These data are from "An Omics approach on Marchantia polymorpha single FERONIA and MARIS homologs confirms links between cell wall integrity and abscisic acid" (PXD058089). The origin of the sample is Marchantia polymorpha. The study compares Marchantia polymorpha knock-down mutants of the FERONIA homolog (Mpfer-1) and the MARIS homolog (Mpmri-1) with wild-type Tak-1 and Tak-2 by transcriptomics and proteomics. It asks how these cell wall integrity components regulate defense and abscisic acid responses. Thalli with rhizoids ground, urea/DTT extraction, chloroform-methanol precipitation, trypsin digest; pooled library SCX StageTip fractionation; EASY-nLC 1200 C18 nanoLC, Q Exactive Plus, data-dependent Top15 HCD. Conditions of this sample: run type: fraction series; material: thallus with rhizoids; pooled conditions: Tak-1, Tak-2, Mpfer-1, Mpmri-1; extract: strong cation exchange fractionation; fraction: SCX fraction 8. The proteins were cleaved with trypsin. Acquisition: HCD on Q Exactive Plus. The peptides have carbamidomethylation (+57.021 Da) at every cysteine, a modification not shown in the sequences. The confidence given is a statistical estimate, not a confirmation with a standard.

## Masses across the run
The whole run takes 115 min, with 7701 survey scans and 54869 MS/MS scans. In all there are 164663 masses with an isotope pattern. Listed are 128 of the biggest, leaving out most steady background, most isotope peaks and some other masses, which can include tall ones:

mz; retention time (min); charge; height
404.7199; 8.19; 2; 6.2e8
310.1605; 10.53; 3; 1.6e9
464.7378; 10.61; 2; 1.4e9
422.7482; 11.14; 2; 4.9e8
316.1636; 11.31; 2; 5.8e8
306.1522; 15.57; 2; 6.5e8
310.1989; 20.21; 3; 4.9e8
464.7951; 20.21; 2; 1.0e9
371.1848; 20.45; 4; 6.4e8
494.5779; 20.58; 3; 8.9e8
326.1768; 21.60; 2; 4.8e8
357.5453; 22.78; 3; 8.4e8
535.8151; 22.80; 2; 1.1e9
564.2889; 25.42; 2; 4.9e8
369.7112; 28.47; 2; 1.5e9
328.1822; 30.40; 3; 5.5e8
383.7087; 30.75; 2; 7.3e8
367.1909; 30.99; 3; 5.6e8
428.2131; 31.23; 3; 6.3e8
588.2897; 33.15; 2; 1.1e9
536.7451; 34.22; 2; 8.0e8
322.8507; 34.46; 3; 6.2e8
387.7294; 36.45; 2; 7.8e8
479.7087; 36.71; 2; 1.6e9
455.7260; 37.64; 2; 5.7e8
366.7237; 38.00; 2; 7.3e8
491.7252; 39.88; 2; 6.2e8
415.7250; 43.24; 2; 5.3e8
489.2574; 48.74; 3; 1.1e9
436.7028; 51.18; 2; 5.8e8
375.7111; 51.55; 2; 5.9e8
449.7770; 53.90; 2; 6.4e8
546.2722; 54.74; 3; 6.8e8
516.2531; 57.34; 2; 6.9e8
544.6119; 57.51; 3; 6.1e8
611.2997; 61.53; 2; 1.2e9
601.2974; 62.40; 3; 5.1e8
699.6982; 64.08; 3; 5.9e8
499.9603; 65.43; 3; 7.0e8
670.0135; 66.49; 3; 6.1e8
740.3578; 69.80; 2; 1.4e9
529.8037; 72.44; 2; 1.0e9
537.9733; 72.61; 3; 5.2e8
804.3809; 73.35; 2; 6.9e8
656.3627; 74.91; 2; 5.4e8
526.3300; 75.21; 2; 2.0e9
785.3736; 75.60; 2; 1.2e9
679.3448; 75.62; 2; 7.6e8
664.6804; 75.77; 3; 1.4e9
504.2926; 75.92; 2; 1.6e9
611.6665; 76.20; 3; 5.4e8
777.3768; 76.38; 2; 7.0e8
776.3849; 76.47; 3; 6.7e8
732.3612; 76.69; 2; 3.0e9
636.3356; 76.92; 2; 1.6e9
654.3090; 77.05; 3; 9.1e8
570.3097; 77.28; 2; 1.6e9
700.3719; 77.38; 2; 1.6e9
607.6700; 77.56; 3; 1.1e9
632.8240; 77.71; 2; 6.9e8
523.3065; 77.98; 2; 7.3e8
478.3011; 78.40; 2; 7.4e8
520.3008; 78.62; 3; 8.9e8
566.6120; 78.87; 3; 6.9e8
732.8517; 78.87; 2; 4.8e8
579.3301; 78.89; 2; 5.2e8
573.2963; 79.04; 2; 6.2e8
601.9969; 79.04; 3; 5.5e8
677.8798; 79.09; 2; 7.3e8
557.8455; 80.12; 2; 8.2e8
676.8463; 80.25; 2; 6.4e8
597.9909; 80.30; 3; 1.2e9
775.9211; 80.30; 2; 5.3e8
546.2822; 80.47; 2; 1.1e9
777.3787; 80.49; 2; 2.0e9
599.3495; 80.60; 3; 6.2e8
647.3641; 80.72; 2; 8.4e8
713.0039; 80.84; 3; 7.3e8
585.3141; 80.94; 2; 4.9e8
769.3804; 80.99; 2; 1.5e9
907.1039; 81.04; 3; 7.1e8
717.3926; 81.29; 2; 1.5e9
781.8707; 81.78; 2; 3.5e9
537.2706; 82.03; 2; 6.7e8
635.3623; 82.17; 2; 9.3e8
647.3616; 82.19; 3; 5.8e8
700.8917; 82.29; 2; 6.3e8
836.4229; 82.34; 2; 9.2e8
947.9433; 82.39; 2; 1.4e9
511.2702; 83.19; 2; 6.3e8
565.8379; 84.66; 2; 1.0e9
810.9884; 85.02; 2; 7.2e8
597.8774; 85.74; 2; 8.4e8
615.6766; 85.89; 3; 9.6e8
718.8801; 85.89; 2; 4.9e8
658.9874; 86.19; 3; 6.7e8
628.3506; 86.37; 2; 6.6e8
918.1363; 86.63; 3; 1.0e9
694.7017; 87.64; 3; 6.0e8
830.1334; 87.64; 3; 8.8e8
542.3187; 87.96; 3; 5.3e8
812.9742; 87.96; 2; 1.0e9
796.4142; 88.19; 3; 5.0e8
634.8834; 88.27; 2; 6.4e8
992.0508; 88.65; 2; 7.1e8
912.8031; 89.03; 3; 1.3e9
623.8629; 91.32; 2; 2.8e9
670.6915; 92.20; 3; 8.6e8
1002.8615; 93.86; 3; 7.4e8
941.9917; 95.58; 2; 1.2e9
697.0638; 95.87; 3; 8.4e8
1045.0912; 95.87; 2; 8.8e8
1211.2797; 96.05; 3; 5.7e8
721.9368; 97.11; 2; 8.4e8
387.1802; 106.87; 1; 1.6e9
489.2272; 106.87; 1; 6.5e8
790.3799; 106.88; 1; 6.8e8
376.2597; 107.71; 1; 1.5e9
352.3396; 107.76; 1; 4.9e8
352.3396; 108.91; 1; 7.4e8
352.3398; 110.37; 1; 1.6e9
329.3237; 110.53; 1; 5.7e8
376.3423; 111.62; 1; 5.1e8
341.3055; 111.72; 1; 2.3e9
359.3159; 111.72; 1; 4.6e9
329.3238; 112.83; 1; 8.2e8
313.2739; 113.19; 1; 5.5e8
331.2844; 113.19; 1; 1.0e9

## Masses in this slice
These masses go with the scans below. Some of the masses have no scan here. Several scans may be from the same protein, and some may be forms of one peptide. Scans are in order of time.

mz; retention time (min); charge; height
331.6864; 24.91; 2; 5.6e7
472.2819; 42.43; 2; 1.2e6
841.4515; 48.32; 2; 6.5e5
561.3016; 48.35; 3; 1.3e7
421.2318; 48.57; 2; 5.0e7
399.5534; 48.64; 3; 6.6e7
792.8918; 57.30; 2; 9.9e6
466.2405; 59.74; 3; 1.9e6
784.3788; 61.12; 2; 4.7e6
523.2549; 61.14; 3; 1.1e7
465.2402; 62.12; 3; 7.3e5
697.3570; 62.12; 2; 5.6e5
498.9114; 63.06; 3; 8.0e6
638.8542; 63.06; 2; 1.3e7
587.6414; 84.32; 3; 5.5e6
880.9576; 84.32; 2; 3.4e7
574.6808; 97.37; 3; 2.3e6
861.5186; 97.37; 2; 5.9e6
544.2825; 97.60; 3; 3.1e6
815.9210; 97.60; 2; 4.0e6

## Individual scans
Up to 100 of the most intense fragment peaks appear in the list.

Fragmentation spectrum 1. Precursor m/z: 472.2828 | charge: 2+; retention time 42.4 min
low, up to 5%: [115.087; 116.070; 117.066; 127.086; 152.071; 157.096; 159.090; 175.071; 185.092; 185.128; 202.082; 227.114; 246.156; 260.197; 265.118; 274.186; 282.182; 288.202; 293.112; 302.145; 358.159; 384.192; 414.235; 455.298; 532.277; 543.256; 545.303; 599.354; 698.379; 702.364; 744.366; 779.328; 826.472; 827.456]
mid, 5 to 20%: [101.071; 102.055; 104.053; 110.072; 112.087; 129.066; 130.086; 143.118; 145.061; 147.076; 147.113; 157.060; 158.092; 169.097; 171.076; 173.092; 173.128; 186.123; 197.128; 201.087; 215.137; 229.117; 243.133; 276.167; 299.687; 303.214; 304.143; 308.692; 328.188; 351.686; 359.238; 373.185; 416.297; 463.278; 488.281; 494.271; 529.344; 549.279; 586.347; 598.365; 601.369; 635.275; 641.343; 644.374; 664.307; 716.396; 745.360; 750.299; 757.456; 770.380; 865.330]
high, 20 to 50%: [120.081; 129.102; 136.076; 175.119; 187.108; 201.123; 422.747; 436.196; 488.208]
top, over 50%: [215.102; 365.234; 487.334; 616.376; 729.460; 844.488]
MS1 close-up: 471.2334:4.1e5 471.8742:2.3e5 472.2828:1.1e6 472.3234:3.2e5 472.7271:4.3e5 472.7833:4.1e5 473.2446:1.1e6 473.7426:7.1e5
Likeliest peptide: not identified

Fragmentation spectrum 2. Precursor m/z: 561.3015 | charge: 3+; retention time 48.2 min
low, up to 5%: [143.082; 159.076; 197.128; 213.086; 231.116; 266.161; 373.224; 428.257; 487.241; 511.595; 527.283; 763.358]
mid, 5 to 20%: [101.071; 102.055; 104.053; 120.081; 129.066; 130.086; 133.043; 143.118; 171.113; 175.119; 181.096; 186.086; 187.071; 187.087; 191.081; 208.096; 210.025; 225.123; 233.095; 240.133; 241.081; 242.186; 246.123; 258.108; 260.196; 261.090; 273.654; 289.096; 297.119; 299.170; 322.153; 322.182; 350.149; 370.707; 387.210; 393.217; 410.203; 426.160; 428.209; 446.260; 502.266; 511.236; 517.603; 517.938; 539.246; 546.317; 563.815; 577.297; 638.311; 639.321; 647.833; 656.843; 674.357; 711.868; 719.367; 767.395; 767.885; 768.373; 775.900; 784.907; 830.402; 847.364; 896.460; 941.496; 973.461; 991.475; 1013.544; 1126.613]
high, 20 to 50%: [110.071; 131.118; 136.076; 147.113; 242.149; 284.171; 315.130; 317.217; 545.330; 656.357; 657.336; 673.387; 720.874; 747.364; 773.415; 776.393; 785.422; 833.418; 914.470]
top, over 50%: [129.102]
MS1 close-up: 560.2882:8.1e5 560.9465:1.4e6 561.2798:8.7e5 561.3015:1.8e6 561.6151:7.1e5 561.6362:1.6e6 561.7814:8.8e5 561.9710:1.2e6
Likeliest peptide: IQEGQLVEKPFEHK (confidence 99%)
Source protein: ABC transporter domain-containing protein (AXG93_531s1050, A0A176VQF0)
Identified fragments:
y1-H2O 129.102
y13-NH3 2+ 776.393
y12 2+ 720.874
y11 2+ 656.357
y5 657.336
y1 147.113
b2 242.149
y7 914.470
internal-QEG 315.130
immonium H 110.071
y2 284.171
y6 785.422
y12-H2O 2+ 711.868
immonium Q 101.071
y8 1013.544
y1-NH3 130.086
b2-NH3 225.123
y13-H2O 2+ 775.900
y13 2+ 784.907
internal-QEG-H2O 297.119
b5-NH3 539.246
y5-H2O 639.321
y7-H2O 896.460
immonium E 102.055
y9 2+ 563.815
immonium F 120.081
y9 1126.613
y11-NH3 2+ 647.833
b4-H2O 410.203
b4 428.209
y6 2+ 393.217
internal-GQL 299.170
internal-EKPF 502.266
internal-KPF 373.224
y2-H2O 266.161

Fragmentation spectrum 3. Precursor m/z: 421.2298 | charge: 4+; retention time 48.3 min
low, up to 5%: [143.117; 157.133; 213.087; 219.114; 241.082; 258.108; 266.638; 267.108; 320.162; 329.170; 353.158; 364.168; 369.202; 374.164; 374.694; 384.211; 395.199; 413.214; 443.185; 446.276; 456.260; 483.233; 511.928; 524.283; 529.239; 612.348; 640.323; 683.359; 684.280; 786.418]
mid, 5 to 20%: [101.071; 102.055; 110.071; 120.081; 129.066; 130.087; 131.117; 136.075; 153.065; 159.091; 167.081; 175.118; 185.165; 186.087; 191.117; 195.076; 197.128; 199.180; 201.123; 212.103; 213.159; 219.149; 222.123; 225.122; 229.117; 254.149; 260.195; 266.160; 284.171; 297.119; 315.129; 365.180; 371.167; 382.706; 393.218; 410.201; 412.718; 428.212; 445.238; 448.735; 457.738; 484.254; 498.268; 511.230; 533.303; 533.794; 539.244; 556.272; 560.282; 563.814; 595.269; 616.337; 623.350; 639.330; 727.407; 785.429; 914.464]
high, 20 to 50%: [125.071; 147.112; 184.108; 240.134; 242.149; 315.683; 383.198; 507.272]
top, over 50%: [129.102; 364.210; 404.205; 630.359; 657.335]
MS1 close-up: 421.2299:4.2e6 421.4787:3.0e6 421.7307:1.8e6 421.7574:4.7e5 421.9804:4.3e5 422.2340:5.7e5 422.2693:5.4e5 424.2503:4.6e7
Same neutral mass as scan 2, at another charge and at about the same time. Recurring here: scan 2's b4, y1, y2, y5, y6, y6 2+, y7 and y9 2+.
Likeliest peptide: IQEGQLVEKPFEHK (confidence 99%)
Source protein: ABC transporter domain-containing protein (AXG93_531s1050, A0A176VQF0)
Identified fragments:
y1-H2O 129.102
y5 657.335
b2 242.149
y8 2+ 507.272
y1 147.112
immonium F 120.081
y7-H2O 2+ 448.735
y2 284.171
y5-H2O 639.330
y1-NH3 130.087
y6 2+ 393.218
immonium H 110.071
internal-QEG-H2O 297.119
b4 428.212
y6 785.429
y9 2+ 563.814
internal-PFEH 511.230
internal-QEG 315.129
y7 2+ 457.738
immonium Q 101.071
b5 556.272
b4-H2O 410.201
b5-NH3 539.244
b2-NH3 225.122
y7 914.464
immonium E 102.055
y2-H2O 266.160
y4 560.282
y8-H2O 2+ 498.268
y3-H2O 395.199
y6-H2O 2+ 384.211
y5-H2O 2+ 320.162
y3 413.214
y5 2+ 329.170
internal-QEGQ 443.185
Likely co-fragmented peptide: NPPSWLK, 2+, precursor 421.23. Ions: b2 212.103, y2 260.195, y3 446.276, y4 533.303, y5 630.359, y6 727.407

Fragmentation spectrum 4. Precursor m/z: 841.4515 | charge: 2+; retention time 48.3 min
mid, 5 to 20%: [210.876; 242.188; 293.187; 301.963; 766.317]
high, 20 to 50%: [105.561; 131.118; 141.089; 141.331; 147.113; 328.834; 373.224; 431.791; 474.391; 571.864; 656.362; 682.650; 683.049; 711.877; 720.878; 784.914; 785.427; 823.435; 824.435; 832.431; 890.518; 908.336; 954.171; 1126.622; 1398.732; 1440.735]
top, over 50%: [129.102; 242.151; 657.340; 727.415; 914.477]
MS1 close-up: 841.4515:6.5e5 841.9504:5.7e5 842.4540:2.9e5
Same neutral mass as scan 3, in a different charge state and at about the same time. Recurring here: scan 3's b2, y1, y5, y6 and y7.
Likeliest peptide: IQEGQLVEKPFEHK (confidence 99%)
Source protein: ABC transporter domain-containing protein (AXG93_531s1050, A0A176VQF0)
Identified fragments:
y1-H2O 129.102
y5 657.340
b2 242.151
y7 914.477
y11 2+ 656.362
y6 785.427
y9 1126.622
y12 1440.735
y12 2+ 720.878
internal-KPF 373.224
b12 1398.732
y12-H2O 2+ 711.877
y13 2+ 784.914
y1 147.113

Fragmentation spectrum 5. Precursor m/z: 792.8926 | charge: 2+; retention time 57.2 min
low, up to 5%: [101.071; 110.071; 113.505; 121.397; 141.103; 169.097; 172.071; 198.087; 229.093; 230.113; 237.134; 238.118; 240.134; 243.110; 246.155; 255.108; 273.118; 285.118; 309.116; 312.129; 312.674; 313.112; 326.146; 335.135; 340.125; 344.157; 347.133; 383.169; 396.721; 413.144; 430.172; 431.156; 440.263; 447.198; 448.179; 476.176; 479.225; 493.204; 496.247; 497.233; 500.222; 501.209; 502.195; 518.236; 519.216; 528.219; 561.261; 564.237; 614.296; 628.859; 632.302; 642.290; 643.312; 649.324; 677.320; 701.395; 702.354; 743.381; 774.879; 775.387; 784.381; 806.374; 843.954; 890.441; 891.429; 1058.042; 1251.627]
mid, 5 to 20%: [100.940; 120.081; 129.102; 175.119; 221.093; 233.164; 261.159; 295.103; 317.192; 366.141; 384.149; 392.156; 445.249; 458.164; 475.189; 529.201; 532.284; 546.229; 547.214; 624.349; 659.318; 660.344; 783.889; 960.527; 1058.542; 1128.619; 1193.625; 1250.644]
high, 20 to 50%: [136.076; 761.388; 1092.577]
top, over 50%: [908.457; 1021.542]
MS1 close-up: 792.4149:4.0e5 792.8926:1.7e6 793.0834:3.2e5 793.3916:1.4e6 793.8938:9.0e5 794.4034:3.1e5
Likeliest peptide: YGNGTAIFTQSGAAAR (confidence 99%)
Source protein: methylmalonate-semialdehyde dehydrogenase (CoA acylating) (AXG93_4625s1120, A0A176VVT7)
Identified fragments:
y9 908.457
y10 1021.542
y11 1092.577
y8 761.388
immonium Y 136.076
immonium F 120.081
y7 660.344
y6 532.284
internal-IF-CO 233.164
y13 1250.644
y12 1193.625
y1 175.119
b6-NH3 547.214
b6-H2O 546.229
y5 445.249
internal-IF 261.159
prec-H2O 2+ 783.889
b2 221.093
b5-H2O 475.189
b7-H2O 659.318
y3 317.192
b4 392.156
b3 335.135
b5-NH3 476.176
y9-H2O 890.441
prec-NH3 2+ 784.381
y2 246.155
b6 564.237
y9-NH3 891.429
internal-NGT-H2O 255.108
internal-NGTA 344.157
internal-GN 172.071
internal-TQ 230.113
y7-NH3 643.312
b8-H2O 806.374
internal-NGT 273.118
y15-H2O 2+ 702.354
y8-H2O 743.381
immonium Q 101.071
b5 493.204
internal-GNG 229.093
b7 677.320

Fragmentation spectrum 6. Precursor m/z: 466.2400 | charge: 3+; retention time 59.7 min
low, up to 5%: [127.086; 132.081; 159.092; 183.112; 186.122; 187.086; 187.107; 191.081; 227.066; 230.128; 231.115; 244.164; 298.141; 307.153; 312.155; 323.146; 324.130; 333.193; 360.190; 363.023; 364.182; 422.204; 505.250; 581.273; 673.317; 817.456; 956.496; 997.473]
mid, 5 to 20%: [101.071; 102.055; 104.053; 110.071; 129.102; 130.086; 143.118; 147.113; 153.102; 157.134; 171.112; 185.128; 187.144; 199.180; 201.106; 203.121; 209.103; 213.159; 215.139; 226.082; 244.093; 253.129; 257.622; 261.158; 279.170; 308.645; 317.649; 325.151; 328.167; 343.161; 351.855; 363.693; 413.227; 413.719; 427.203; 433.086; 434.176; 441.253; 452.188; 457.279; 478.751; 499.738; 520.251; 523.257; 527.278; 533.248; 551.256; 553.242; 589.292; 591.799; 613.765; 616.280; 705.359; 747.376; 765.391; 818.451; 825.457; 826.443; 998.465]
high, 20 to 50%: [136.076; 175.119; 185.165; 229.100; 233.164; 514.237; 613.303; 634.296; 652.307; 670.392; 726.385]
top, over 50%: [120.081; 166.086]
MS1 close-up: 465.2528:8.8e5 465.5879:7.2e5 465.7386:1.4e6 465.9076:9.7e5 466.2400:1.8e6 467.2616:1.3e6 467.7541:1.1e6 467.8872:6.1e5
Likeliest peptide: QDVPMVLVSHDR as its M+1 isotope (confidence 99%)
Source protein: ABC transporter domain-containing protein (AXG93_531s1050, A0A176VQF0)
Identified fragments:
y4 514.237
y5 613.303
y6 726.385
b6-H2O 652.307
y1 175.119
y9 2+ 527.278
y7 825.457
y9 3+ 351.855
immonium H 110.071
internal-VPM 328.167
b5-H2O 553.242
b7-H2O 765.391
immonium M 104.053
y4 2+ 257.622
a1 101.071
b2 244.093
b3 343.161
b3-H2O 325.151
y8 2+ 478.751
y6 2+ 363.693
internal-PMVL 441.253
b2-H2O 226.082
y7 2+ 413.227
y3 427.203
y5 2+ 307.153
b2-NH3 227.066
internal-DVP 312.155
b4-H2O 422.204
y8 956.496

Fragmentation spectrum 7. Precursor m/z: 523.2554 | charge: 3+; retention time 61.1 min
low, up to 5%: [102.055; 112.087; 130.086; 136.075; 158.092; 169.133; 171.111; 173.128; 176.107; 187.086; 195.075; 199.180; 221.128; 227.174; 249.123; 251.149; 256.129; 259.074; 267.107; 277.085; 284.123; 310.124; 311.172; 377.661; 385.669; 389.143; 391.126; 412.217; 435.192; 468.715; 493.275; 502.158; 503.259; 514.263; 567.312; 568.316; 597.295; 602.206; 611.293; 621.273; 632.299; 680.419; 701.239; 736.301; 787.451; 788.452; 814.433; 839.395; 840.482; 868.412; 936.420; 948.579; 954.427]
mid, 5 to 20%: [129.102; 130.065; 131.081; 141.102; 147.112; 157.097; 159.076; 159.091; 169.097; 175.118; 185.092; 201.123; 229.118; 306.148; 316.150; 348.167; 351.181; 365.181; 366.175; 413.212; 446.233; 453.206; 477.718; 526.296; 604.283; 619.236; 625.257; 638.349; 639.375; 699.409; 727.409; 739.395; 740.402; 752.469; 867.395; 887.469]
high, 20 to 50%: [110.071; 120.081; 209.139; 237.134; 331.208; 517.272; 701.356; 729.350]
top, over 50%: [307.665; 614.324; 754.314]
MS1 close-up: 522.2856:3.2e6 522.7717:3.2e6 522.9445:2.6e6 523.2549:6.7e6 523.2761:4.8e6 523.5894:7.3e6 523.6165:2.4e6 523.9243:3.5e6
Likeliest peptide: HVESWDISPADGVR (confidence 99%)
Source protein: NTF2-like domain-containing protein (Mp_1g14720, A0AAF6AQ80)
Identified fragments:
y6 614.324
b6 754.314
y6 2+ 307.665
y3 331.208
y7 701.356
b2 237.134
y5 517.272
immonium H 110.071
a2 209.139
y1 175.118
y4 446.233
internal-IS 201.123
b3 366.175
immonium W 159.091
b3-H2O 348.167
internal-GV-CO 129.102
b4 453.206
y7 2+ 351.181
b7 867.395
internal-PA-CO 141.102
b8 2+ 477.718
internal-GV 157.097
internal-VE 229.118
internal-PA 169.097
internal-VES 316.150
internal-SP 185.092
y6-NH3 597.295
y8 814.433
b6-H2O 736.301
immonium E 102.055
internal-PAD 284.123
b5-H2O 621.273
y1-NH3 158.092
internal-IS-CO 173.128
b8-H2O 2+ 468.715
b6 2+ 377.661
immonium R-NH3 112.087
b8-H2O 936.420
internal-SPA 256.129
internal-SWD 389.143
b8 954.427
Likely co-fragmented peptide: SRLEQLIPEEQAR, 3+, precursor 523.62. Ions: y4 503.259, y5 632.299, b6 727.409, y6 729.350

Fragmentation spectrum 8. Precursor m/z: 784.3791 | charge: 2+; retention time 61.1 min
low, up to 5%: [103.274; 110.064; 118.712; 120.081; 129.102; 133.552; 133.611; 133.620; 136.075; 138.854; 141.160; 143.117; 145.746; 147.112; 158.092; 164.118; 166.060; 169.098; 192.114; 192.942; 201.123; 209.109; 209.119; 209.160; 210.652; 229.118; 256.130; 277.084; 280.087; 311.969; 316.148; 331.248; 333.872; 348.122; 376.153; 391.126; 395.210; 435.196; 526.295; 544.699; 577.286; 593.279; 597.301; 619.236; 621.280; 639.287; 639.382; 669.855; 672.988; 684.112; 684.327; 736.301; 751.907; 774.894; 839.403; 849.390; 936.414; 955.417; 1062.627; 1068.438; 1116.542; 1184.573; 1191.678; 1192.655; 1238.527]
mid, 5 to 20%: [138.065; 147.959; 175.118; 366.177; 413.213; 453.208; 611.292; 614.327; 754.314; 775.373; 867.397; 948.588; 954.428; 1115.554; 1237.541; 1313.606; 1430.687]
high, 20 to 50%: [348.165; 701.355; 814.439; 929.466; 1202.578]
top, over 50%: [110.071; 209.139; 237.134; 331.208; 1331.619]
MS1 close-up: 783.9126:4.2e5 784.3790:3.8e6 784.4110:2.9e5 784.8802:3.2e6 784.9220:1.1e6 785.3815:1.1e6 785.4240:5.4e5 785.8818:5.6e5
Same neutral mass as scan 7, at another charge and at about the same time. Shared peaks include scan 7's b6, b7, b8, y1, y3, y6, y7 and y8.
Likeliest peptide: HVESWDISPADGVR (confidence 99%)
Source protein: NTF2-like domain-containing protein (Mp_1g14720, A0AAF6AQ80)
Identified fragments:
b2 237.134
y12 1331.619
a2 209.139
immonium H 110.071
y3 331.208
y11 1202.578
b3-H2O 348.165
y8 814.439
y9 929.466
y7 701.355
y10 1115.554
b6 754.314
y13 1430.687
y6 614.327
prec-H2O 2+ 775.373
b3 366.177
y1 175.118
y12-H2O 1313.606
b4 453.208
b7 867.397
b11 1237.541
b8 954.428
a5 611.292
internal-VE 229.118
b5 639.287
b5-H2O 621.280
internal-IS 201.123
b4-H2O 435.196
internal-VES 316.148
b7-H2O 849.390
y6-NH3 597.301
b6-H2O 736.301
b8-H2O 936.414
y1-NH3 158.092
a7 839.403
y7-NH3 684.327
y11-H2O 1184.573
y11-NH3 2+ 593.279
internal-PA 169.098
internal-SPA 256.130

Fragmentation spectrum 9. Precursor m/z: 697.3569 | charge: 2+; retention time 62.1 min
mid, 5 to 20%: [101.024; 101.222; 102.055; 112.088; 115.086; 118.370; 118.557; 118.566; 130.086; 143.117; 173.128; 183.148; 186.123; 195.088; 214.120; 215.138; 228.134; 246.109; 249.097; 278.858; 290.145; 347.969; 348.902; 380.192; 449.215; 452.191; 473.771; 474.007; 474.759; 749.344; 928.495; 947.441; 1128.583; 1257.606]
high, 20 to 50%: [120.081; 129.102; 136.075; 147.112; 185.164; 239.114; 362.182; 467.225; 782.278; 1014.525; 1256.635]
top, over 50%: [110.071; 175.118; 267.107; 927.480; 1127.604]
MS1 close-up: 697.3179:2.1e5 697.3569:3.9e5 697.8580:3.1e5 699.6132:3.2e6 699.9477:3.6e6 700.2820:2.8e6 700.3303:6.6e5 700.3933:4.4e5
Likeliest peptide: HELSPNALLEDR (confidence 99%)
Source protein: Uncharacterized protein (AXG93_3719s1000, A0A176VP19)
Identified fragments:
immonium H 110.071
y10 1127.604
b2 267.107
y8 927.480
y1 175.118
y9 1014.525
y11 1256.635
b3-H2O 362.182
b4 467.225
a2 239.114
b2-H2O 249.097
b4-H2O 449.215
y2 290.145
b3 380.192
immonium E 102.055
b7 749.344
immonium R-NH3 112.088

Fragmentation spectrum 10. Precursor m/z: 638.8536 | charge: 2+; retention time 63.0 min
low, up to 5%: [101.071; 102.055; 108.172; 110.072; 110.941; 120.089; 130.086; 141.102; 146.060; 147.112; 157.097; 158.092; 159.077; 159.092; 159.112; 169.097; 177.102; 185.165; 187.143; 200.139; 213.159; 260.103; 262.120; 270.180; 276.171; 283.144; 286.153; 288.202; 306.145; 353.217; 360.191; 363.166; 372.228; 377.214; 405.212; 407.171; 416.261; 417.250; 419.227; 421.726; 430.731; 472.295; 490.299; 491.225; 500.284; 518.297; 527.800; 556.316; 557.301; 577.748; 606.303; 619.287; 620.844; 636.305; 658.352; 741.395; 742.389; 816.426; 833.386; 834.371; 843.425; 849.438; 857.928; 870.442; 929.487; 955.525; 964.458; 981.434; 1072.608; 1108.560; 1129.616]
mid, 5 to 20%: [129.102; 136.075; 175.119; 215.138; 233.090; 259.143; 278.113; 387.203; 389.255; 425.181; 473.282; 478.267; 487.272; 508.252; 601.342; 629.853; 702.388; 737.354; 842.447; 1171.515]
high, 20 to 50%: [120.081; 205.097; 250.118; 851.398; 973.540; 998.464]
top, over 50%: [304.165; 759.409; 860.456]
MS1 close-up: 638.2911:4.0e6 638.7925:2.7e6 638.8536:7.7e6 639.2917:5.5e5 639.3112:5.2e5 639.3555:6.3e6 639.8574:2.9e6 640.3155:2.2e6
Likeliest peptide: FGVLTGTQGQIR (confidence 99%)
Source protein: Peroxidase (AXG93_2318s1390, A0A176VQ06)
Identified fragments:
y8 860.456
y7 759.409
b3 304.165
y9 973.540
b2 205.097
immonium F 120.081
y1 175.119
y4 473.282
y6 702.388
internal-GV-CO 129.102
y5 601.342
y8-H2O 842.447
internal-LT 215.138
a4 389.255
prec-H2O 2+ 629.853
y9-H2O 2+ 478.267
y9 2+ 487.272
internal-GVL 270.180
internal-LT-CO 187.143
internal-VL-CO 185.165
internal-VL 213.159
y9-H2O 955.525
a5 490.299
y2 288.202
y8-H2O 2+ 421.726
b5-H2O 500.284
b5 518.297
y7-H2O 741.395
b4 417.250
a3 276.171
y1-NH3 158.092
a2 177.102
y8 2+ 430.731
b7-H2O 658.352
y3 416.261
y11-H2O 2+ 556.316
y7-NH3 742.389
b6-H2O 557.301
y10-H2O 2+ 527.800
immonium Q 101.071
internal-GV 157.097
internal-TG 159.077
b3-H2O 286.153
y10 1072.608
Likely co-fragmented peptide: NYFNTQGFER, 2+, precursor 638.29. Ions: b2 278.113, b3 425.181, y4 508.252, y5 636.305, y6 737.354, y7 851.398, y8 998.464

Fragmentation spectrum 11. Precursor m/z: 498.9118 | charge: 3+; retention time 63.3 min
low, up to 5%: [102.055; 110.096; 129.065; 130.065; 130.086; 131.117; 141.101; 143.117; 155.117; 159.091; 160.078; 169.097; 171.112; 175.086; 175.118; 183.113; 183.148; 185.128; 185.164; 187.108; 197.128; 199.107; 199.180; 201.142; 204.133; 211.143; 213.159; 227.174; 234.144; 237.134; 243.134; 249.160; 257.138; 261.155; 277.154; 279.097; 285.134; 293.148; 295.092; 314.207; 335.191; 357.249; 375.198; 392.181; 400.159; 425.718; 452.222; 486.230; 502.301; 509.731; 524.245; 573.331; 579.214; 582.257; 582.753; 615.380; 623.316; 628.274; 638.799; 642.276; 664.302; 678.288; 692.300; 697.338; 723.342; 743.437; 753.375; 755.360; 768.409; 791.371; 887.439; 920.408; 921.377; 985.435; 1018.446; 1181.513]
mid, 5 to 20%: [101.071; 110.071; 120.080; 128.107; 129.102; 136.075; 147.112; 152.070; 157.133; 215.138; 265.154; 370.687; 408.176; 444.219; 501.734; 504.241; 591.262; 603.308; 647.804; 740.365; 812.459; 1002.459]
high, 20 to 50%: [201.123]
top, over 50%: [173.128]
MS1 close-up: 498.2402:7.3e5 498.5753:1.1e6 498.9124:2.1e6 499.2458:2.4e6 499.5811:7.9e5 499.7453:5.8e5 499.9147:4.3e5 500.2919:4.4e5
Likeliest peptide: SLLSDLDSNCRSK (confidence 35%)
Source protein: CCHC-type domain-containing protein (AXG93_2482s1140, A0A176VF89), if the peptide is right
Identified fragments:
a2 173.128
b2 201.123
y11 2+ 647.804
y10 2+ 591.262
y1-H2O 129.102
y1 147.112
y1-NH3 130.086
b2-H2O 183.113
y10 1181.513
y2 234.144
y11-H2O 2+ 638.799
y10-NH3 2+ 582.753
y10-H2O 2+ 582.257
b3 314.207

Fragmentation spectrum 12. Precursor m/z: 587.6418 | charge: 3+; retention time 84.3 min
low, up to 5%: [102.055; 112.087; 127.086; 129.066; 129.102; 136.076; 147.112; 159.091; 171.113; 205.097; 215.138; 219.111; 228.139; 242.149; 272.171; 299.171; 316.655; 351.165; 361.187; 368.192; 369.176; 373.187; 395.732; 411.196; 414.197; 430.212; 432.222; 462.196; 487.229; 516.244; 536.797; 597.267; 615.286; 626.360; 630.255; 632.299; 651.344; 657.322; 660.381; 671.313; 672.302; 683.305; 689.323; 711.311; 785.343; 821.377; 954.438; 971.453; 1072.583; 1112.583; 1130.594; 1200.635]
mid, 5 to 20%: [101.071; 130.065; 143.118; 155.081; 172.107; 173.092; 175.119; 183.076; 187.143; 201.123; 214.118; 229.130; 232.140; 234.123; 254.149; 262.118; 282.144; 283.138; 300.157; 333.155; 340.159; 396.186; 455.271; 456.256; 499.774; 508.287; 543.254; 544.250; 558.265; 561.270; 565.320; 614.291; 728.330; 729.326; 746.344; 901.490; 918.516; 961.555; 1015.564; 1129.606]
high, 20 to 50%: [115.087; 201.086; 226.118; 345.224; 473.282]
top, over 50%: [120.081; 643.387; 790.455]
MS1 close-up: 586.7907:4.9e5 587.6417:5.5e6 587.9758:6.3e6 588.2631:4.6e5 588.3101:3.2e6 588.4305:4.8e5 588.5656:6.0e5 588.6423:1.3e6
Likeliest peptide: EAVNFAGGPQFGIQLGR (confidence 99%)
Source protein: Peroxidase (AXG93_2318s1390, A0A176VQ06)
Identified fragments:
y6 643.387
immonium F 120.081
y7 790.455
y4 473.282
internal-PQ 226.118
b2 201.086
y3 345.224
b5-H2O 543.254
y2 232.140
y9 2+ 508.287
a2 173.092
y9-NH3 2+ 499.774
internal-VN 214.118
immonium Q 101.071
internal-NF 262.118
y8 918.516
internal-AV-CO 143.118
b8 746.344
y8-NH3 901.490
y11 1129.606
internal-GP 155.081
y1 175.119
b4-H2O 396.186
b3-H2O 282.144
internal-NF-CO 234.123
y4-NH3 456.256
internal-GPQ 283.138
b8-NH3 729.326
internal-NFA 333.155
b5 561.270
internal-GGPQ 340.159
b2-H2O 183.076
y9 1015.564
b8-H2O 728.330
b6-H2O 614.291
b3 300.157
y4-H2O 455.271
a1 102.055
internal-GIQ 299.171
b4 414.197
y12 1200.635
internal-IQ 242.149
internal-GP-CO 127.086
internal-AV 171.113
b7-NH3 672.302
y10 1072.583
internal-VNF 361.187
b10 971.453
internal-AVNF 432.222
internal-FG 205.097
y10 2+ 536.797
b6 632.299
y7 2+ 395.732
b7-H2O 671.313
internal-FA 219.111
b10-NH3 954.438
y6-NH3 626.360
immonium R-NH3 112.087
y11-NH3 1112.583
internal-AG 129.066
internal-PQF 373.187
b7 689.323

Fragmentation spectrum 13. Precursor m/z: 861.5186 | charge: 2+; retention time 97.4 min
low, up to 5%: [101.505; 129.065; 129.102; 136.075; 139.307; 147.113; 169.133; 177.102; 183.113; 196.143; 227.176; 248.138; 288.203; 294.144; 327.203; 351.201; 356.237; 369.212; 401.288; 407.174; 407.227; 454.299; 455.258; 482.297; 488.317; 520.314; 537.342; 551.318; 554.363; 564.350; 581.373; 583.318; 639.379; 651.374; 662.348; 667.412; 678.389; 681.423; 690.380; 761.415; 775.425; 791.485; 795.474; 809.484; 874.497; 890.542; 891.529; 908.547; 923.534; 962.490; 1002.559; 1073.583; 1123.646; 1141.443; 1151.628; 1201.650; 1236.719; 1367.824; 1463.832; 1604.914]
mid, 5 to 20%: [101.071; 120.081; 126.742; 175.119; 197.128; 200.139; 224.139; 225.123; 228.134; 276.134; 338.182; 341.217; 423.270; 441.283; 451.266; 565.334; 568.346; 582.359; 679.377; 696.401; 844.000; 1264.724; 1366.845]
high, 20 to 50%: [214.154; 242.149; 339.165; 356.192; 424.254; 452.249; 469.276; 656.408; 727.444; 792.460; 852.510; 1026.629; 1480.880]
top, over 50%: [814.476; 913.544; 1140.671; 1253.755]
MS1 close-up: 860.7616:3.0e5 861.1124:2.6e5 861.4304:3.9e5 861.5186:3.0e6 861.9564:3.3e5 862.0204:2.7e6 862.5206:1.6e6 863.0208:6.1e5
Likeliest peptide: QINIINLVSAPASILR (confidence 99%)
Source protein: Peroxidase (AXG93_2318s1390, A0A176VQ06)
Identified fragments:
y11 1140.671
y8 814.476
y9 913.544
y12 1253.755
b3 356.192
y6 656.408
b4 469.276
prec-H2O 2+ 852.510
b3-NH3 339.165
a2 214.154
b4-NH3 452.249
y10 1026.629
y14 1480.880
y7 727.444
b2 242.149
b7-NH3 792.460
internal-IN 228.134
internal-INI 341.217
b4-H2O 451.266
b3-H2O 338.182
b5-NH3 565.334
y13 1366.845
a4 441.283
internal-IN-CO 200.139
a1 101.071
y1 175.119
b6-NH3 679.377
b5 582.359
b2-NH3 225.123
b6 696.401
b2-H2O 224.139
y11-NH3 1123.646
b5-H2O 564.350
y2 288.203
b7 809.484
internal-NIIN 455.258
b8-NH3 891.529
internal-PASI 369.212
internal-INII 454.299
y12-NH3 1236.719
b8 908.547
a5 554.363
b6-H2O 678.389
y3 401.288
y6-NH3 639.379
y4 488.317
b8-H2O 890.542
internal-PASIL 482.297
internal-II 227.176
internal-NLV 327.203

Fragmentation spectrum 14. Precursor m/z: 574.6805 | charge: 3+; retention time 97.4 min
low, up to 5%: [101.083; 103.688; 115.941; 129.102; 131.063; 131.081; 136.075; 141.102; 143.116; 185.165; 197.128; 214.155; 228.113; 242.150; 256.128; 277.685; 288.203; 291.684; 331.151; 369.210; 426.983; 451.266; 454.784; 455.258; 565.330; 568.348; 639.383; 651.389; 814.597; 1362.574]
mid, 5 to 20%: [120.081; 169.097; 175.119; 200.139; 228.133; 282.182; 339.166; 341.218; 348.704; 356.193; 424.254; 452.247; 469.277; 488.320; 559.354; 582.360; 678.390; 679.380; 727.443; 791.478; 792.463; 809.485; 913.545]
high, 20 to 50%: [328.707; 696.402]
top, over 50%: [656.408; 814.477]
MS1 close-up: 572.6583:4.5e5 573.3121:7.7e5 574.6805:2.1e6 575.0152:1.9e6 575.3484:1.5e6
Same neutral mass as scan 13, in a different charge state and at about the same time. Shared peaks include scan 13's b7, y1, y2, y4, y6, y7, y8 and y9.
Likeliest peptide: QINIINLVSAPASILR (confidence 99%)
Source protein: Peroxidase (AXG93_2318s1390, A0A176VQ06)
Identified fragments:
y8 814.477
y6 656.408
y6 2+ 328.707
b6 696.402
b7-NH3 792.463
b4 469.277
y9 913.545
b7 809.485
y5 559.354
b4-NH3 452.247
b5 582.360
y7 727.443
y1 175.119
internal-IN 228.133
internal-AP 169.097
y4 488.320
internal-INI 341.218
b3-NH3 339.166
b6-H2O 678.390
b6-NH3 679.380
b3 356.193
b7-H2O 791.478
internal-IN-CO 200.139
a2 214.155
internal-AP-CO 141.102
b5-NH3 565.330
internal-NIIN 455.258
b4-H2O 451.266
b2 242.150
y2 288.203
internal-SAP 256.128
y6-NH3 639.383
internal-PASI 369.210

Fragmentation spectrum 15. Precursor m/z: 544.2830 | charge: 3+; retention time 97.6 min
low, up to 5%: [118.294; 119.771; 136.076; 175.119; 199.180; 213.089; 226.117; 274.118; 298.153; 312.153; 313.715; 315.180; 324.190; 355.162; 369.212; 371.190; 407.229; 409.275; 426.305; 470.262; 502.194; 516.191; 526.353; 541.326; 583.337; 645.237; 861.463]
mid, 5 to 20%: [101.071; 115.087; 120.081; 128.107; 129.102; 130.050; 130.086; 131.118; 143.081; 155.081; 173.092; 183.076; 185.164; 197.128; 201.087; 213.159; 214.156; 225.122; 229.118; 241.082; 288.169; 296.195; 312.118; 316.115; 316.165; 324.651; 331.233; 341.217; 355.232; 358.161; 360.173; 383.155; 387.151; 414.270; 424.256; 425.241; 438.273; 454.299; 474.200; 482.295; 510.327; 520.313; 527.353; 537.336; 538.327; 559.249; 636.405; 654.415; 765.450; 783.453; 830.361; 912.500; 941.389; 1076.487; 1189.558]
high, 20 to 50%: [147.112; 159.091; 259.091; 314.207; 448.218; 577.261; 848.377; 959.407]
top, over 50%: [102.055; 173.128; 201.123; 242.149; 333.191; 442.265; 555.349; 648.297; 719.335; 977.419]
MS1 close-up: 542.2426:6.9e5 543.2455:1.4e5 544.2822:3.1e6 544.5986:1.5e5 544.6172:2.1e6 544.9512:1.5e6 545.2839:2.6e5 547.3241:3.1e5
Likeliest peptide: TVLQIVEEAAEDWK (confidence 99%)
Source protein: ABC transporter domain-containing protein (AXG93_531s1050, A0A176VQF0)
Identified fragments:
a2 173.128
y2 333.191
y5 648.297
b4 442.265
internal-LQ 242.149
b2 201.123
immonium E 102.055
y6 719.335
y8 977.419
b5 555.349
y4 577.261
y7 848.377
y3 448.218
b3 314.207
immonium W 159.091
y1 147.112
y8-H2O 959.407
internal-EE 259.091
b5-H2O 537.336
internal-LQI 355.232
internal-AED 316.115
internal-EE-H2O 241.082
internal-EA 201.087
y4-H2O 559.249
b7 783.453
immonium Q 101.071
b4-H2O 424.256
internal-VLQ 341.217
internal-VE 229.118
b6 654.415
y1-H2O 129.102
y9 1076.487
internal-LQ-CO 214.156
y1-NH3 130.086
b3-H2O 296.195
internal-AA-CO 115.087
internal-AAED 387.151
internal-AA 143.081
internal-EA-CO 173.092
b4-NH3 425.241
y7-H2O 830.361
internal-VLQI 454.299
internal-VL-CO 185.164
a5 527.353
b6-H2O 636.405
y5 2+ 324.651
b5-NH3 538.327
y2-NH3 316.165
internal-VL 213.159
internal-VEE 358.161
y6 2+ 360.173
a4 414.270
internal-EA-H2O 183.076
b8 912.500
b7-H2O 765.450
y2-H2O 315.180
internal-QIVE 470.262
internal-AEDW 502.194

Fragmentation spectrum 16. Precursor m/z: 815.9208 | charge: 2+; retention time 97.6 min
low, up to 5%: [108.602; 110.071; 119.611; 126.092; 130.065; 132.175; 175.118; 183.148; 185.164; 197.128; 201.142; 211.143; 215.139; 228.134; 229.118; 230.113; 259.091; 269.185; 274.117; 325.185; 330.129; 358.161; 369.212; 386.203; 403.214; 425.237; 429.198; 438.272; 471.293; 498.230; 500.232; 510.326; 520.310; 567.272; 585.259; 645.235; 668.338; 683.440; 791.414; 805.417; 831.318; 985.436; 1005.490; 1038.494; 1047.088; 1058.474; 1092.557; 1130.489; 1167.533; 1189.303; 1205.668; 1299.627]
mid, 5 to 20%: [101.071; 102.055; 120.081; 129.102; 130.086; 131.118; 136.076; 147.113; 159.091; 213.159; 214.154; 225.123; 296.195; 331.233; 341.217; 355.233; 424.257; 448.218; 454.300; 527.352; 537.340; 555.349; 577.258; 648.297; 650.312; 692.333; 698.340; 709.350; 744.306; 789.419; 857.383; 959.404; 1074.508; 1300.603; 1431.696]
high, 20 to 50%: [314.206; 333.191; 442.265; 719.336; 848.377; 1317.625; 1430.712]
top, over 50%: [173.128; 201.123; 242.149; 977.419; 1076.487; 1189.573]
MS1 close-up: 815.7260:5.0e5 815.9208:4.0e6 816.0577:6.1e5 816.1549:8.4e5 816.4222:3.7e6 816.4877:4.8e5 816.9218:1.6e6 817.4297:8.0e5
The same neutral mass as scan 15, in a different charge state and at about the same time. The peaks in common include that scan's y2, y3, y4, y5, y6, y7, y8 and y9.
Likeliest peptide: TVLQIVEEAAEDWK (confidence 99%)
Source protein: ABC transporter domain-containing protein (AXG93_531s1050, A0A176VQF0)
Identified fragments:
b2 201.123
y9 1076.487
internal-LQ 242.149
a2 173.128
y10 1189.573
y8 977.419
b4 442.265
y2 333.191
y6 719.336
y7 848.377
b3 314.206
y12 1430.712
y11 1317.625
y3 448.218
y5 648.297
internal-LQI 355.233
y11-NH3 1300.603
b5 555.349
y11-H2O 2+ 650.312
immonium W 159.091
y4 577.258
immonium Q 101.071
y1 147.113
internal-LQ-CO 214.154
internal-VLQ 341.217
y8-H2O 959.404
b4-H2O 424.257
b3-H2O 296.195
b5-H2O 537.340
y1-H2O 129.102
y1-NH3 130.086
internal-VLQI 454.300
a5 527.352
internal-VL 213.159
immonium E 102.055
b4-NH3 425.237
internal-VEEA 429.198
internal-VL-CO 185.164
y11-H2O 1299.627
internal-VEE 358.161
internal-EEA 330.129
internal-EE 259.091
internal-VE 229.118
y9-H2O 1058.474

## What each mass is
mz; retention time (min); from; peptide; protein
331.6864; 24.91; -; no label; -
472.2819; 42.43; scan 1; no label; -
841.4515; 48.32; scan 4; IQEGQLVEKPFEHK; ABC transporter domain-containing protein (A0A176VQF0)
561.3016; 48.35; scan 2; IQEGQLVEKPFEHK; ABC transporter domain-containing protein (A0A176VQF0)
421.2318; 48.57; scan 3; IQEGQLVEKPFEHK; ABC transporter domain-containing protein (A0A176VQF0)
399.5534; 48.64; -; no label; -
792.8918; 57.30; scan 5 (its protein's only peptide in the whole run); YGNGTAIFTQSGAAAR; methylmalonate-semialdehyde dehydrogenase (CoA acylating) (A0A176VVT7) (rests on one peptide)
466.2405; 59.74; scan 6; QDVPMVLVSHDR as its M+1 isotope; ABC transporter domain-containing protein (A0A176VQF0)
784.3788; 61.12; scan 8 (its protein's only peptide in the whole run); HVESWDISPADGVR; NTF2-like domain-containing protein (A0AAF6AQ80) (rests on one peptide)
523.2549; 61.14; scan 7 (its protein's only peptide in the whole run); HVESWDISPADGVR; NTF2-like domain-containing protein (A0AAF6AQ80) (rests on one peptide)
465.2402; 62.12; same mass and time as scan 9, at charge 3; HELSPNALLEDR; Uncharacterized protein (A0A176VP19)
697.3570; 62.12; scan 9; HELSPNALLEDR; Uncharacterized protein (A0A176VP19)
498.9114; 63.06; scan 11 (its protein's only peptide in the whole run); SLLSDLDSNCRSK (only a guess); CCHC-type domain-containing protein (A0A176VF89), if the peptide is right (rests on one peptide)
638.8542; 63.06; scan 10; FGVLTGTQGQIR; Peroxidase (A0A176VQ06)
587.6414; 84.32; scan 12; EAVNFAGGPQFGIQLGR; Peroxidase (A0A176VQ06)
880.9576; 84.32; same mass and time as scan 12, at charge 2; EAVNFAGGPQFGIQLGR; Peroxidase (A0A176VQ06)
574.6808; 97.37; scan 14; QINIINLVSAPASILR; Peroxidase (A0A176VQ06)
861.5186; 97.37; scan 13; QINIINLVSAPASILR; Peroxidase (A0A176VQ06)
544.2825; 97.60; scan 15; TVLQIVEEAAEDWK; ABC transporter domain-containing protein (A0A176VQF0)
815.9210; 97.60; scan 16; TVLQIVEEAAEDWK; ABC transporter domain-containing protein (A0A176VQF0)

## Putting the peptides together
- Scans 2, 3, 4, 6, 15 and 16: 3 peptides of ABC transporter domain-containing protein (AXG93_531s1050, A0A176VQF0). These scans cover residues 479-490, 569-582 and 680-693 of its 866 residues.
- Scans 10, 12, 13 and 14: 3 peptides of Peroxidase (AXG93_2318s1390, A0A176VQ06). These scans cover residues 52-67, 136-152 and 309-320 of its 328 residues.